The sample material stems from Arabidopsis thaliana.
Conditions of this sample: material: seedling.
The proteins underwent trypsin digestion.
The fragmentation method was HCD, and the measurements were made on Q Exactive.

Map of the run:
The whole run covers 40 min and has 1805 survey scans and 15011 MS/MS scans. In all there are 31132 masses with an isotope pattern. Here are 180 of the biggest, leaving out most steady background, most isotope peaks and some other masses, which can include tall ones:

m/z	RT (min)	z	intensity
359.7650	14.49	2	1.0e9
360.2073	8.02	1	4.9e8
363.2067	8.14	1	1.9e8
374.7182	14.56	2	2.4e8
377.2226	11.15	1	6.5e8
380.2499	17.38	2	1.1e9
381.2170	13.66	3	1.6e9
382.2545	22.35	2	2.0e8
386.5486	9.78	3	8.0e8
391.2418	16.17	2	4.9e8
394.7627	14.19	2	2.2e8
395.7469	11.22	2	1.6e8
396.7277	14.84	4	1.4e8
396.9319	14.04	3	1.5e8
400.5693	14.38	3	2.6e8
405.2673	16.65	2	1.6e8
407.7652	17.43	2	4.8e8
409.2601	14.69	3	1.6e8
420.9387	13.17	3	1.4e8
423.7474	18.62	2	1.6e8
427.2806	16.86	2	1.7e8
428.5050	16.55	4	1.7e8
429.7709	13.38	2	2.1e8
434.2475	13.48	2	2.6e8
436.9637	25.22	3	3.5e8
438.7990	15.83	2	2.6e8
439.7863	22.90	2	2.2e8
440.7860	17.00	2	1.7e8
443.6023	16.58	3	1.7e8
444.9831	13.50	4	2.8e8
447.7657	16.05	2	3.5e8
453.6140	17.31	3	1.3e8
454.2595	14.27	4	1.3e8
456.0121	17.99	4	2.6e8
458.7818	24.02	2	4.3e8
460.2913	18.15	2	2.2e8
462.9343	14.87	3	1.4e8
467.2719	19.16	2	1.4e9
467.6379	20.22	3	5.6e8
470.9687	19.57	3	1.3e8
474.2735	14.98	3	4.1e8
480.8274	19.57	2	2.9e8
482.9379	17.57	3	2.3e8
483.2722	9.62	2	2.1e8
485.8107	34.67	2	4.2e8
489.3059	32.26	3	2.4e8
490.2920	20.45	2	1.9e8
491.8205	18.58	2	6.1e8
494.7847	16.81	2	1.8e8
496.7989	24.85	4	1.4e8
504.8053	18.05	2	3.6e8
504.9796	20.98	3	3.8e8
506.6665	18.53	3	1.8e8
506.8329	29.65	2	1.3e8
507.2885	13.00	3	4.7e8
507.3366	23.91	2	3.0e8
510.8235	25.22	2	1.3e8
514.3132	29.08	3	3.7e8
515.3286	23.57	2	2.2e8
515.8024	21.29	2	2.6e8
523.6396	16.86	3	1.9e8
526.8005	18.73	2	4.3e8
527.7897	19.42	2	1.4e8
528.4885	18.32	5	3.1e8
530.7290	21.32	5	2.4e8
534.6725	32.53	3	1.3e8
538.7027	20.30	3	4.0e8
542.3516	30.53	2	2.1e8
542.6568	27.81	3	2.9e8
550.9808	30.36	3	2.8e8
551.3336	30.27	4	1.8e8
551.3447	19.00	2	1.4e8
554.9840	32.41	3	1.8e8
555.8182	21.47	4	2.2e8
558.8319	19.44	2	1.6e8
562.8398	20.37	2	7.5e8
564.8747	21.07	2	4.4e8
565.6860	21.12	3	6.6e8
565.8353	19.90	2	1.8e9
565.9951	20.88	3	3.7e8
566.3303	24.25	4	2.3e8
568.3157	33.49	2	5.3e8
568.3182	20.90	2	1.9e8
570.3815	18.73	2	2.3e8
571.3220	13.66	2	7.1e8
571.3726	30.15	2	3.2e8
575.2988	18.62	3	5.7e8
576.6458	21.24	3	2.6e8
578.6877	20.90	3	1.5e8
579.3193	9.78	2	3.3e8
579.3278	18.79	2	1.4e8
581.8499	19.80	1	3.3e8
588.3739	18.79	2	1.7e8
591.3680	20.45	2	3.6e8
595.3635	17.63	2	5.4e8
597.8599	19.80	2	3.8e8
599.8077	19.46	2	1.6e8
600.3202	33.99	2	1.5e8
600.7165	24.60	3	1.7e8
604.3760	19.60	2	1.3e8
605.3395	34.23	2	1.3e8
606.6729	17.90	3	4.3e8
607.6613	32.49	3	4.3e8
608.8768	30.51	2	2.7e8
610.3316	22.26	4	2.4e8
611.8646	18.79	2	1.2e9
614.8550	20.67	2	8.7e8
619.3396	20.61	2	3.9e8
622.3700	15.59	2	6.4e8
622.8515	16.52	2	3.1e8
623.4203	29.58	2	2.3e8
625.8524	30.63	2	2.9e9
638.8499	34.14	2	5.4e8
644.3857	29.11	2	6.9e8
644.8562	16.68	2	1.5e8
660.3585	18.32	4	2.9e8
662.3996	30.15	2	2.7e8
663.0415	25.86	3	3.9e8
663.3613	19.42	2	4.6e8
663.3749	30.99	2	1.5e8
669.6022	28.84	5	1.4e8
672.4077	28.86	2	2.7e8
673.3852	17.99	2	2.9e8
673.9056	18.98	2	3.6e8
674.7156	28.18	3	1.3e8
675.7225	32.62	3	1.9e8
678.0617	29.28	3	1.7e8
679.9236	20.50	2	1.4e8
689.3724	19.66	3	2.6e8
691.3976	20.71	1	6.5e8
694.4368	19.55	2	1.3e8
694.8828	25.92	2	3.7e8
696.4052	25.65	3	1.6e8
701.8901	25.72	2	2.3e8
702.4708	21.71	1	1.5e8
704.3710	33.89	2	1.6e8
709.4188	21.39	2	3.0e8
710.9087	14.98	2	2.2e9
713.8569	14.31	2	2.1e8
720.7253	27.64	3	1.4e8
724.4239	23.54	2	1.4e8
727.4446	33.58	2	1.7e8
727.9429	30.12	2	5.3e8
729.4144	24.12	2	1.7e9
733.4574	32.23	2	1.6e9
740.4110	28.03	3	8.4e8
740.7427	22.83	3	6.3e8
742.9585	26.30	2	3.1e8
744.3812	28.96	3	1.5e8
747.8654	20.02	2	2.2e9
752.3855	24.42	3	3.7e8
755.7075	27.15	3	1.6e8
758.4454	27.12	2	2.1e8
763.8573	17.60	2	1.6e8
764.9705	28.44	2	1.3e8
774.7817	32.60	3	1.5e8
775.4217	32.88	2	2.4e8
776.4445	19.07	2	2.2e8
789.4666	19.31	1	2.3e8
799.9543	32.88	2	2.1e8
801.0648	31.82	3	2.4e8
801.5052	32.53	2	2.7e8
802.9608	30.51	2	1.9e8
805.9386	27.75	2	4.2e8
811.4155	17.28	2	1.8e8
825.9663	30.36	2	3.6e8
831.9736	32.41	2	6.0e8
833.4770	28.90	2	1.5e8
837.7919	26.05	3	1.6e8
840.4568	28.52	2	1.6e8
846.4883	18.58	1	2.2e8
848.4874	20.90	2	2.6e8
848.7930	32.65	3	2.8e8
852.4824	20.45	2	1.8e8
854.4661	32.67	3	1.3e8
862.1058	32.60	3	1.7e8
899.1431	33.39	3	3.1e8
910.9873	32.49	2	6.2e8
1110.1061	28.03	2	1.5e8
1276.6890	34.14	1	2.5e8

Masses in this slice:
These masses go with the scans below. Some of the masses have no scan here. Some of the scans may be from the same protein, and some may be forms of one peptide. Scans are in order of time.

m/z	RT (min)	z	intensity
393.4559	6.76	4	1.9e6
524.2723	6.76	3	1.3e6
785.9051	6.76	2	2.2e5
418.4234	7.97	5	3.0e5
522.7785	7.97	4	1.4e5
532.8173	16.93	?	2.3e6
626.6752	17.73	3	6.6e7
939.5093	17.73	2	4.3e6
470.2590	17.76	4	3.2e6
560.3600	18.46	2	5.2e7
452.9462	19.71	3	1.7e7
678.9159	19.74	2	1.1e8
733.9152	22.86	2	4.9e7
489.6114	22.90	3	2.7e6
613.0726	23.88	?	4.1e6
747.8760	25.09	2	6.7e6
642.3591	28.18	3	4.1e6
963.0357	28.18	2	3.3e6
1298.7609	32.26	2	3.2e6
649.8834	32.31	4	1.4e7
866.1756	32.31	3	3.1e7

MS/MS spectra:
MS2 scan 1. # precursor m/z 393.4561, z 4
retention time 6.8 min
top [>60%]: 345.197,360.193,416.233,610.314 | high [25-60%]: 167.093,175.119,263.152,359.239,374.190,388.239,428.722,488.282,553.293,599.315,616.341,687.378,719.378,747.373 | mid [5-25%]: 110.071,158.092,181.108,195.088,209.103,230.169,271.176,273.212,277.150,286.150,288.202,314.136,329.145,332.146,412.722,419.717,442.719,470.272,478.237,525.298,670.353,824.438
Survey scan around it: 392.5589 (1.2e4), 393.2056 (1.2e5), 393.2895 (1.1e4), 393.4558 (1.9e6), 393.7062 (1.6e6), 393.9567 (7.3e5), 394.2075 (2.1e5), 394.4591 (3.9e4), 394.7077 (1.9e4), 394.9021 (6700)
Peaks accounted for: 110.071 is imm. H; 158.092 is y1-17; 167.093 is HG-28 internal; 175.119 is y1; 181.108 is AH-28 internal; 195.088 is HG internal; 209.103 is AH internal; 230.169 is intact tag; 271.176 is y2-17; 277.150 is b3^2; 288.202 is y2; 329.145 is AQE internal; 332.146 is HGH internal; 345.197 is b1; 359.239 is y3; 374.190 is b5^2; 388.239 is a2; 412.722 is y7^2; 416.233 is b2; 442.719 is b6^2; 470.272 is y4-18; 478.237 is b7^2; 488.282 is y4; 525.298 is a3; 553.293 is b3; 599.315 is y5-17; 610.314 is b4; 616.341 is y5; 670.353 is y6-17; 687.378 is y6; 719.378 is a5; 747.373 is b5; 824.438 is y7
Call: (tmt)-DAHGHHAQEALR
Chance of being right: 99%
Protein: Large ribosomal subunit protein uL16z (RPL10A, Q93VT9) (or a close relative)

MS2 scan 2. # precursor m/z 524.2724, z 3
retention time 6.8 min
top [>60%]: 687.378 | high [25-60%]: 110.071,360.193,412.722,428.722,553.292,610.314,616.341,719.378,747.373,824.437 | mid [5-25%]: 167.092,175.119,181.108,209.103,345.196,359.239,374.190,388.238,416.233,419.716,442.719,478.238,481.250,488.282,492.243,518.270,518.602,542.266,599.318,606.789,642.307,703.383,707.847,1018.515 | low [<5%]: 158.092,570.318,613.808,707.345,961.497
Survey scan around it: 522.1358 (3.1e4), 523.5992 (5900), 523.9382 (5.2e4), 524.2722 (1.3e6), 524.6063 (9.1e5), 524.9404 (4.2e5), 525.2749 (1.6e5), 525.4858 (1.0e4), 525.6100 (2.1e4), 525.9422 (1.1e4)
Same neutral mass as scan 1, at another charge and at about the same time. Recurring here: that scan's b7^2, y1, y3, y4, y5, y6, y7 and y7^2.
Peaks accounted for: 110.071 is imm. H; 158.092 is y1-17; 175.119 is y1; 181.108 is AH-28 internal; 209.103 is AH internal; 345.196 is b1; 359.239 is y3; 374.190 is b5^2; 388.238 is a2; 412.722 is y7^2; 416.233 is b2; 442.719 is b6^2; 478.238 is b7^2; 481.250 is y8^2; 488.282 is y4; 518.270 is parent-18^3; 518.602 is parent-18^3 M+1; 542.266 is b8^2; 553.292 is b3; 599.318 is y5-17; 606.789 is b9^2; 610.314 is b4; 613.808 is y11^2; 616.341 is y5; 642.307 is b10^2; 687.378 is y6; 719.378 is a5; 747.373 is b5; 824.437 is y7; 961.497 is y8; 1018.515 is y9
Call: (tmt)-DAHGHHAQEALR
Chance of being right: 99%
Protein: Large ribosomal subunit protein uL16z (RPL10A, Q93VT9) (or a close relative)

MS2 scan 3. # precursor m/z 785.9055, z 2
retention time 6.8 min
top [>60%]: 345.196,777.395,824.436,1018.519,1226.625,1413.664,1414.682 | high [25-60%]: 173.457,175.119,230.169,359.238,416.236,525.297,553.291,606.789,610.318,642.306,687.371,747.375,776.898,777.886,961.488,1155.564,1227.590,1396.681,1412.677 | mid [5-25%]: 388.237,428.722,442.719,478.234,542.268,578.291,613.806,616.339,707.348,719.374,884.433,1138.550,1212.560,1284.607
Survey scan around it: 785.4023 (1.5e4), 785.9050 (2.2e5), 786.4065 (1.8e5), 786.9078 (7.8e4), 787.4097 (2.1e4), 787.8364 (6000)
The same neutral mass as scan 2, at another charge and at about the same time. The peaks in common include that scan's y1, y3, y5, y6, y7, y8, y9 and y11^2.
Peaks accounted for: 175.119 is y1; 230.169 is intact tag; 345.196 is b1; 359.238 is y3; 388.237 is a2; 416.236 is b2; 442.719 is b6^2; 478.234 is b7^2; 525.297 is a3; 542.268 is b8^2; 553.291 is b3; 578.291 is y10^2; 606.789 is b9^2; 610.318 is b4; 613.806 is y11^2; 616.339 is y5; 642.306 is b10^2; 687.371 is y6; 719.374 is a5; 747.375 is b5; 776.898 is parent-18^2; 777.395 is parent-17^2; 824.436 is y7; 884.433 is b6; 961.488 is y8; 1018.519 is y9; 1138.550 is y10-17; 1155.564 is y10; 1212.560 is b9; 1226.625 is y11; 1396.681 is b11
Call: (tmt)-DAHGHHAQEALR
Chance of being right: 99%
Protein: Large ribosomal subunit protein uL16z (RPL10A, Q93VT9) (or a close relative)

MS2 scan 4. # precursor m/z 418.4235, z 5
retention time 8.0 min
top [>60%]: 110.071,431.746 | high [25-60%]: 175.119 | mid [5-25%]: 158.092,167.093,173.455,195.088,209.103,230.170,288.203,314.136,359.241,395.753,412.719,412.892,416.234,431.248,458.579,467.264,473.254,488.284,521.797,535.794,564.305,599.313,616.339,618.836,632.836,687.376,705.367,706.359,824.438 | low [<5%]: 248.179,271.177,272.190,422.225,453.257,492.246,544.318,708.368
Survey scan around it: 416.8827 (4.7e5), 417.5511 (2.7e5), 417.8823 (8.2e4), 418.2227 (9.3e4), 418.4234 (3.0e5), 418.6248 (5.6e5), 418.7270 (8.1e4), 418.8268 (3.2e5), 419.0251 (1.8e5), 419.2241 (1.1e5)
Compared with scan 3, the neutral mass is about 517.28 Da heavier. The peaks in common include scan 3's y1, y3, y5, y6 and y7.
Peaks accounted for: 110.071 is imm. H; 158.092 is y1-17; 167.093 is HG-28 internal; 175.119 is y1; 195.088 is HG internal; 209.103 is AH internal; 230.170 is intact tag; 271.177 is y2-17; 288.203 is y2; 359.241 is y3; 412.719 is y7^2; 422.225 is b7^3; 431.746 is b3^2; 467.264 is b4^2; 488.284 is y4; 535.794 is b5^2; 564.305 is b6^2; 599.313 is y5-17; 616.339 is y5; 632.836 is b7^2; 687.376 is y6; 824.438 is y7
Call: (tmt)-C(cam)K(tmt)DAHGHHAQEALR
Chance of being right: 99%
Protein: Large ribosomal subunit protein uL16z (RPL10A, Q93VT9) (or a close relative)

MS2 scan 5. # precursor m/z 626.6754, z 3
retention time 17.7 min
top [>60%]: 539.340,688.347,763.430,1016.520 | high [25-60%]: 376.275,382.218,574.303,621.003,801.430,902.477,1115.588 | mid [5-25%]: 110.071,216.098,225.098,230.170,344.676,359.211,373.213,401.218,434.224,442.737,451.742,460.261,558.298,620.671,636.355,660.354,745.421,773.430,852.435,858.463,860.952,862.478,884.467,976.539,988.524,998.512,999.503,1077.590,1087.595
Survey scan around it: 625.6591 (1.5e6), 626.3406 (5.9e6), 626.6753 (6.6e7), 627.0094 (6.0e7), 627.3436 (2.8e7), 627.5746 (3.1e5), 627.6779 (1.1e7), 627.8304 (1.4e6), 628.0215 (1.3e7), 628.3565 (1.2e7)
Peaks accounted for: 110.071 is imm. H; 216.098 is TN internal; 225.098 is HS internal; 230.170 is intact tag; 359.211 is b1; 373.213 is y4-18^2; 376.275 is y1; 382.218 is y4^2; 460.261 is b2; 539.340 is y2; 574.303 is b3; 620.671 is parent-18^3; 621.003 is parent-17^3; 660.354 is a4; 688.347 is b4; 745.421 is y4-18; 763.430 is y4; 773.430 is a5; 801.430 is b5; 884.467 is b6-18; 902.477 is b6; 976.539 is y6; 988.524 is a7; 998.512 is b7-18; 999.503 is b7-17; 1016.520 is b7; 1077.590 is y7; 1087.595 is a8; 1115.588 is b8
Call: (tmt)-ETNNLTNVHSYK(tmt)
Chance of being right: 99%
Protein: Large ribosomal subunit protein eL28z (RPL28A, O82204)

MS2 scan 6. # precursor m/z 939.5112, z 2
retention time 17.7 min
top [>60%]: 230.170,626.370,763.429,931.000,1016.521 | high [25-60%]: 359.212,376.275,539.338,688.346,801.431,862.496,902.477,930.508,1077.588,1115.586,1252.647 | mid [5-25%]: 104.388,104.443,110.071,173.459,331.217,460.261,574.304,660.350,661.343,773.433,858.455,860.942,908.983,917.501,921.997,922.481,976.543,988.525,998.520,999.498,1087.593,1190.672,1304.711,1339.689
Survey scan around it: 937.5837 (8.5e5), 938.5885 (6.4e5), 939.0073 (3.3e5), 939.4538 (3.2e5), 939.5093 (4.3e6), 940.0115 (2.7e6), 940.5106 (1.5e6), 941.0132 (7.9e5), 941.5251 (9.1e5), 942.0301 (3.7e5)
The same neutral mass as scan 5, in a different charge state and at about the same time. The peaks in common include scan 5's b6, b7, b8, y1, y2, y4, y6 and y7.
Peaks accounted for: 110.071 is imm. H; 230.170 is intact tag; 331.217 is a1; 359.212 is b1; 376.275 is y1; 460.261 is b2; 539.338 is y2; 574.304 is b3; 626.370 is y3; 660.350 is a4; 661.343 is b10-18^2; 688.346 is b4; 763.429 is y4; 773.433 is a5; 801.431 is b5; 862.496 is y5; 902.477 is b6; 930.508 is parent-18^2; 931.000 is parent-17^2; 976.543 is y6; 988.525 is a7; 999.498 is b7-17; 1016.521 is b7; 1077.588 is y7; 1087.593 is a8; 1115.586 is b8; 1190.672 is y8; 1252.647 is b9; 1304.711 is y9; 1339.689 is b10
Call: (tmt)-ETNNLTNVHSYK(tmt)
Chance of being right: 99%
Protein: Large ribosomal subunit protein eL28z (RPL28A, O82204)

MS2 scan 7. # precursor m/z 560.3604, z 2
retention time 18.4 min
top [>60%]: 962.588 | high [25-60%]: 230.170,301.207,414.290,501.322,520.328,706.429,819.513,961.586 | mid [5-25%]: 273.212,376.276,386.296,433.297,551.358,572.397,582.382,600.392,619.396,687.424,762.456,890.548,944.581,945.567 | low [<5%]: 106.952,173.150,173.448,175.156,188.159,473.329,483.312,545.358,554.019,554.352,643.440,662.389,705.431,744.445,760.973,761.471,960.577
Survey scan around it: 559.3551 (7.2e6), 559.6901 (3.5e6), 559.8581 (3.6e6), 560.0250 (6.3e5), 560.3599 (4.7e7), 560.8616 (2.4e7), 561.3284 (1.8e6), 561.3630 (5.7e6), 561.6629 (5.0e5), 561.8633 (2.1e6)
Peaks accounted for: 230.170 is intact tag; 273.212 is a1; 301.207 is b1; 376.276 is y1; 386.296 is a2; 414.290 is b2; 433.297 is y2; 473.329 is a3; 483.312 is b3-18; 501.322 is b3; 520.328 is y3; 551.358 is parent-18^2; 572.397 is a4; 582.382 is b4-18; 600.392 is b4; 619.396 is y4; 687.424 is b5; 706.429 is y5; 744.445 is b6; 819.513 is y6
Call: (tmt)-ALSVSGK(tmt)
Chance of being right: 99%
Protein: signal-recognition-particle GTPase (AT9943_LOCUS18264, A0A7G2F4W1)

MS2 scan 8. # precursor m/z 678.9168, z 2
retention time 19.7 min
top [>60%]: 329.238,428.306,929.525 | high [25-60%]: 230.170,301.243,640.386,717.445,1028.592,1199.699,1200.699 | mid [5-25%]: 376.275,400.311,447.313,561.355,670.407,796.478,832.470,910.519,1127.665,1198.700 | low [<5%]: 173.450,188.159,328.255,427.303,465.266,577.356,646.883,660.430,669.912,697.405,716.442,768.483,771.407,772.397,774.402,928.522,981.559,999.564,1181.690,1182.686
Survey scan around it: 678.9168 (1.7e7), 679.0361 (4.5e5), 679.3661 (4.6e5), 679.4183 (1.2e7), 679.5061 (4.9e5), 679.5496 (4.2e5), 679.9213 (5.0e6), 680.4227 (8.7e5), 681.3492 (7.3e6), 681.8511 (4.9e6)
Peaks accounted for: 230.170 is intact tag; 301.243 is a1; 329.238 is b1; 376.275 is y1; 400.311 is a2; 428.306 is b2; 447.313 is y2; 465.266 is y7^2; 561.355 is y3; 640.386 is b4; 660.430 is y4; 669.912 is parent-18^2; 670.407 is parent-17^2; 697.405 is b5; 717.445 is y5; 768.483 is a6; 796.478 is b6; 832.470 is y6; 910.519 is b7; 929.525 is y7; 981.559 is b8; 1028.592 is y8
Call: (tmt)-VVPDGVNAK(tmt)
Chance of being right: 99%
Protein: Large ribosomal subunit protein uL16z (RPL10A, Q93VT9)

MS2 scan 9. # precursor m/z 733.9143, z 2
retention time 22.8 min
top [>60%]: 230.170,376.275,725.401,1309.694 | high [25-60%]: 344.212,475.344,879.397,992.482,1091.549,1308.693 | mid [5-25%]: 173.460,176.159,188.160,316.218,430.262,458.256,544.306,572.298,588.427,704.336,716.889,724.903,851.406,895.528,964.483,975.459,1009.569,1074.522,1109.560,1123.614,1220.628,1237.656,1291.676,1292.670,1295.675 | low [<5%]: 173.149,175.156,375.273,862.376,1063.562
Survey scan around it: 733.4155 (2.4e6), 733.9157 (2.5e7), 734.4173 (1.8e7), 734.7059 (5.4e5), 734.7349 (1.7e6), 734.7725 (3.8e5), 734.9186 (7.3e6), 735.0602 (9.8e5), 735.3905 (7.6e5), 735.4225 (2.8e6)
Peaks accounted for: 230.170 is intact tag; 316.218 is a1; 344.212 is b1; 376.275 is y1; 430.262 is a2; 458.256 is b2; 475.344 is y2; 544.306 is a3; 572.298 is b3; 588.427 is y3; 724.903 is parent-18^2; 725.401 is parent-17^2; 851.406 is a5; 862.376 is b5-17; 879.397 is b5; 895.528 is y5; 964.483 is a6; 975.459 is b6-17; 992.482 is b6; 1009.569 is y6; 1063.562 is a7; 1074.522 is b7-17; 1091.549 is b7; 1123.614 is y7
Call: (tmt)-NNNC(cam)FLVK(tmt)
Chance of being right: 99%
Protein: Large ribosomal subunit protein eL28z (RPL28A, O82204)

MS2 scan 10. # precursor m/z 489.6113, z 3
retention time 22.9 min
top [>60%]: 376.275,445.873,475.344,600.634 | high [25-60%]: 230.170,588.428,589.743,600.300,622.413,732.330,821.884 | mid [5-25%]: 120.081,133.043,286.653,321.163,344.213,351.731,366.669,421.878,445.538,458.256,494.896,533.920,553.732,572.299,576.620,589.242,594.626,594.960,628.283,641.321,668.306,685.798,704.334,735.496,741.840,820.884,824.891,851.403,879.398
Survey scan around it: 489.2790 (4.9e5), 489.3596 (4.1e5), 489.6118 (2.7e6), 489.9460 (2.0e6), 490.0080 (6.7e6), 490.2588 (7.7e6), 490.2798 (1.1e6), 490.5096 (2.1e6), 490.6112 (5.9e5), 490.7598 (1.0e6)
The same neutral mass as scan 9, in a different charge state and at about the same time. The peaks in common include scan 9's b1, b2, b3, b5, y1, y2 and y3.
Peaks accounted for: 120.081 is imm. F; 133.043 is imm. C(cam); 230.170 is intact tag; 344.213 is b1; 376.275 is y1; 458.256 is b2; 475.344 is y2; 572.299 is b3; 588.428 is y3; 704.334 is a4; 732.330 is b4; 735.496 is y4; 851.403 is a5; 879.398 is b5
Call: (tmt)-NNNC(cam)FLVK(tmt)
Chance of being right: 99%
Protein: Large ribosomal subunit protein eL28z (RPL28A, O82204)

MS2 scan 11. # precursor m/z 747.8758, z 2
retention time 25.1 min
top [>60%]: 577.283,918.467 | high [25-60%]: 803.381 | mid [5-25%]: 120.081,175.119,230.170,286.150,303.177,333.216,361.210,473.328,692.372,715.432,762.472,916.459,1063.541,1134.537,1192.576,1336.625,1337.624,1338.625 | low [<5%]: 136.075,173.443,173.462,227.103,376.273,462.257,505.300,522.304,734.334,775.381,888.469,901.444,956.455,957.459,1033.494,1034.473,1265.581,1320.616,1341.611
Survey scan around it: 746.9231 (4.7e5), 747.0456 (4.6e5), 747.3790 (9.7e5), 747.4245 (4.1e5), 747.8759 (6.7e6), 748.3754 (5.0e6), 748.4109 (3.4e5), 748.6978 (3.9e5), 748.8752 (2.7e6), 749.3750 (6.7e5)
Peaks accounted for: 120.081 is imm. F; 175.119 is y1; 227.103 is PE internal; 230.170 is intact tag; 286.150 is y2-17; 303.177 is y2; 333.216 is a1; 361.210 is b1; 462.257 is b2; 577.283 is b3; 692.372 is y5; 775.381 is a5; 803.381 is b5; 888.469 is a6; 901.444 is y7-17; 916.459 is b6; 918.467 is y7; 1033.494 is y8; 1063.541 is b7; 1134.537 is y9; 1192.576 is b8; 1320.616 is b9
Call: (tmt)-MTDPEIFEQR
Chance of being right: 99%
Protein: 5-oxoprolinase 1 (OXP1, Q9FIZ7)

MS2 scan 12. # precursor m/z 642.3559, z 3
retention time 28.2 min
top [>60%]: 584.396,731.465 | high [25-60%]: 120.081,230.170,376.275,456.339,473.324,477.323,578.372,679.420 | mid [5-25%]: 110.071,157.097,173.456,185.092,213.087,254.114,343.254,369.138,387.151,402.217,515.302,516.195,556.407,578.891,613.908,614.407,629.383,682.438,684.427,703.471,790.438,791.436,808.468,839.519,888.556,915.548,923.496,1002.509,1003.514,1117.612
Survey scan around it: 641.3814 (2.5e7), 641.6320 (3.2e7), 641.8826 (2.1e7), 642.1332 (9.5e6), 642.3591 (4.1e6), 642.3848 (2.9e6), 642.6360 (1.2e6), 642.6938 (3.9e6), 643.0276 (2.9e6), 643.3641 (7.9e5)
Peaks accounted for: 120.081 is imm. F; 157.097 is PS-28 internal; 185.092 is PS internal; 230.170 is intact tag; 343.254 is b1; 376.275 is y1; 387.151 is PSSD internal; 456.339 is b2; 477.323 is y2; 516.195 is PSSDE internal; 556.407 is a3; 578.372 is y3; 584.396 is b3; 679.420 is y4; 703.471 is a4; 731.465 is b4; 791.436 is y5-17; 808.468 is y5; 915.548 is b6; 923.496 is y6; 1117.612 is b8
Call: (tmt)-LLQFPSSDETTTK(tmt)
Chance of being right: 99%
Protein: 5-oxoprolinase 1 (OXP1, Q9FIZ7)

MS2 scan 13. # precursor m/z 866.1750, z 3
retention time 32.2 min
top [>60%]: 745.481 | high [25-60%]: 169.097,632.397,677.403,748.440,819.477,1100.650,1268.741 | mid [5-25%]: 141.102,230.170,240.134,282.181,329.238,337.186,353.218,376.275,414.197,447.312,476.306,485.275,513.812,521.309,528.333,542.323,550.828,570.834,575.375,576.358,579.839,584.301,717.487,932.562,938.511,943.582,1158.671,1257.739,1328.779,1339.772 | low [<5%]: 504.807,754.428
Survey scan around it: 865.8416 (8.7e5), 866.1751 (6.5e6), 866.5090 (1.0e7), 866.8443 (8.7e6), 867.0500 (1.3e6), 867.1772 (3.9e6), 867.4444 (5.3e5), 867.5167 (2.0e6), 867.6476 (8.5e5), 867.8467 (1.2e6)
Peaks accounted for: 141.102 is AP-28 internal; 169.097 is AP internal; 230.170 is intact tag; 240.134 is APA internal; 282.181 is PAI internal; 329.238 is b1; 337.186 is APAP internal; 353.218 is APAI internal; 376.275 is y1; 414.197 is PTTGG internal; 447.312 is y2; 476.306 is b2; 521.309 is PAPAIA internal; 550.828 is y9^2; 575.375 is b3; 576.358 is y3; 632.397 is b4; 677.403 is y4; 717.487 is a5; 745.481 is b5; 748.440 is y5; 819.477 is y6; 932.562 is y7; 943.582 is b7; 1100.650 is y9; 1158.671 is b10; 1257.739 is b11; 1268.741 is y11; 1328.779 is b12; 1339.772 is y12
Call: (tmt)-VFVGLPTTGGVAPAPAIAATEAK(tmt)
Chance of being right: 99%
Protein: Mitochondrial phosphate carrier protein 3, mitochondrial (MPT3, Q9FMU6)

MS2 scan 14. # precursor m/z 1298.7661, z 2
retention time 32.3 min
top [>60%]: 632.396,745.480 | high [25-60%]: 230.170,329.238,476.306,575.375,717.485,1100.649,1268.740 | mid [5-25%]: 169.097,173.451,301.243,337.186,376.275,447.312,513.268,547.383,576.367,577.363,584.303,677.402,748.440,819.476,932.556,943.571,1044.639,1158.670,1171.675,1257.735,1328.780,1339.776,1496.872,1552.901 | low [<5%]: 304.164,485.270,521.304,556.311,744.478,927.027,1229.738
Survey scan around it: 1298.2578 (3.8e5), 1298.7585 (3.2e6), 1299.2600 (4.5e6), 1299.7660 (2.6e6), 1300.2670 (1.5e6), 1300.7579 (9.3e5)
Same neutral mass as scan 13, in a different charge state and at about the same time. Recurring here: that scan's y2, y4, y5, y6, y7, y9, y11 and y12.
Peaks accounted for: 169.097 is AP internal; 230.170 is intact tag; 301.243 is a1; 304.164 is FVG internal; 329.238 is b1; 337.186 is APAP internal; 376.275 is y1; 447.312 is y2; 476.306 is b2; 513.268 is PTTGGV internal; 521.304 is PAPAIA internal; 547.383 is a3; 575.375 is b3; 632.396 is b4; 677.402 is y4; 717.485 is a5; 745.480 is b5; 748.440 is y5; 819.476 is y6; 932.556 is y7; 943.571 is b7; 1100.649 is y9; 1158.670 is b10; 1229.738 is a11; 1257.735 is b11; 1268.740 is y11; 1328.780 is b12; 1339.776 is y12; 1496.872 is b14
Call: (tmt)-VFVGLPTTGGVAPAPAIAATEAK(tmt)
Chance of being right: 90%
Protein: Mitochondrial phosphate carrier protein 3, mitochondrial (MPT3, Q9FMU6)

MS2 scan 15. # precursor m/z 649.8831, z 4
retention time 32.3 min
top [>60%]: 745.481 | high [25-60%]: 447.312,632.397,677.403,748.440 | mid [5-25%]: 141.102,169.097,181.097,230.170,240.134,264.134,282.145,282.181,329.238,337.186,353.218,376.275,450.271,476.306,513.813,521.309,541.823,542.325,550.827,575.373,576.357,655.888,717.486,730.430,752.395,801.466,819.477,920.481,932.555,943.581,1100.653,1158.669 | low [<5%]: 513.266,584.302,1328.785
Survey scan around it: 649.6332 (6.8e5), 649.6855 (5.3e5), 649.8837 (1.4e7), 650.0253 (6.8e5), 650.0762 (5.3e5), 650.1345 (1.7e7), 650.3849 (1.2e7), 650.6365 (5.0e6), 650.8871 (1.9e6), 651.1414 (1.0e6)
The same neutral mass as scan 13, at another charge and at about the same time. The peaks in common include that scan's y2, y3, y4, y5, y6, y7, y9 and y9^2.
Peaks accounted for: 141.102 is AP-28 internal; 169.097 is AP internal; 230.170 is intact tag; 240.134 is APA internal; 282.181 is PAI internal; 329.238 is b1; 337.186 is APAP internal; 353.218 is APAI internal; 376.275 is y1; 447.312 is y2; 450.271 is PAPAI internal; 476.306 is b2; 513.266 is PTTGGV internal; 521.309 is PAPAIA internal; 541.823 is y9-18^2; 550.827 is y9^2; 575.373 is b3; 576.357 is y3; 632.397 is b4; 677.403 is y4; 717.486 is a5; 730.430 is y5-18; 745.481 is b5; 748.440 is y5; 801.466 is y6-18; 819.477 is y6; 932.555 is y7; 943.581 is b7; 1100.653 is y9; 1158.669 is b10; 1328.785 is b12
Call: (tmt)-VFVGLPTTGGVAPAPAIAATEAK(tmt)
Chance of being right: 99%
Protein: Mitochondrial phosphate carrier protein 3, mitochondrial (MPT3, Q9FMU6)

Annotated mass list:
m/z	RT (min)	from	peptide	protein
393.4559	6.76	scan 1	(tmt)-DAHGHHAQEALR	RPL10A (or a close relative)
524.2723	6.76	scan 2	(tmt)-DAHGHHAQEALR	RPL10A (or a close relative)
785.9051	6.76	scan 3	(tmt)-DAHGHHAQEALR	RPL10A (or a close relative)
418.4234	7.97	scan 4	(tmt)-C(cam)K(tmt)DAHGHHAQEALR	RPL10A (or a close relative)
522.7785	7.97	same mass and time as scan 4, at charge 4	(tmt)-C(cam)K(tmt)DAHGHHAQEALR	RPL10A (or a close relative)
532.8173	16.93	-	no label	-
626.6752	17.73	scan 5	(tmt)-ETNNLTNVHSYK(tmt)	RPL28A
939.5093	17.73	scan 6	(tmt)-ETNNLTNVHSYK(tmt)	RPL28A
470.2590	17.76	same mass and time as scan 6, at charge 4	(tmt)-ETNNLTNVHSYK(tmt)	RPL28A
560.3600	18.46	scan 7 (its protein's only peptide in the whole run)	(tmt)-ALSVSGK(tmt)	signal-recognition-particle GTPase (A0A7G2F4W1) (rests on one peptide)
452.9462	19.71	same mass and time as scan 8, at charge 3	(tmt)-VVPDGVNAK(tmt)	RPL10A
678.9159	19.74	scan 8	(tmt)-VVPDGVNAK(tmt)	RPL10A
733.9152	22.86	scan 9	(tmt)-NNNC(cam)FLVK(tmt)	RPL28A
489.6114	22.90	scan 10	(tmt)-NNNC(cam)FLVK(tmt)	RPL28A
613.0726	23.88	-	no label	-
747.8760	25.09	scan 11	(tmt)-MTDPEIFEQR	OXP1
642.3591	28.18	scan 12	(tmt)-LLQFPSSDETTTK(tmt)	OXP1
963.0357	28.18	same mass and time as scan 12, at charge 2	(tmt)-LLQFPSSDETTTK(tmt)	OXP1
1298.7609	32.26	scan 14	(tmt)-VFVGLPTTGGVAPAPAIAATEAK(tmt)	MPT3
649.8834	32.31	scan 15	(tmt)-VFVGLPTTGGVAPAPAIAATEAK(tmt)	MPT3
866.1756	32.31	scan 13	(tmt)-VFVGLPTTGGVAPAPAIAATEAK(tmt)	MPT3

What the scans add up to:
- Scans 1, 2, 3, 4 and 8: 3 peptides of Large ribosomal subunit protein uL16z (RPL10A, Q93VT9). These scans cover residues 140-153 and 190-198 of its 220 residues. 2 of the peptides could also come from a close relative.
- Scans 5, 6, 9 and 10: 2 peptides of Large ribosomal subunit protein eL28z (RPL28A, O82204). These scans cover residues 15-22 and 36-47 of its 143 residues.
- Scans 11 and 12: 2 peptides of 5-oxoprolinase 1 (OXP1, Q9FIZ7). These scans cover residues 900-912 and 1154-1163 of its 1266 residues.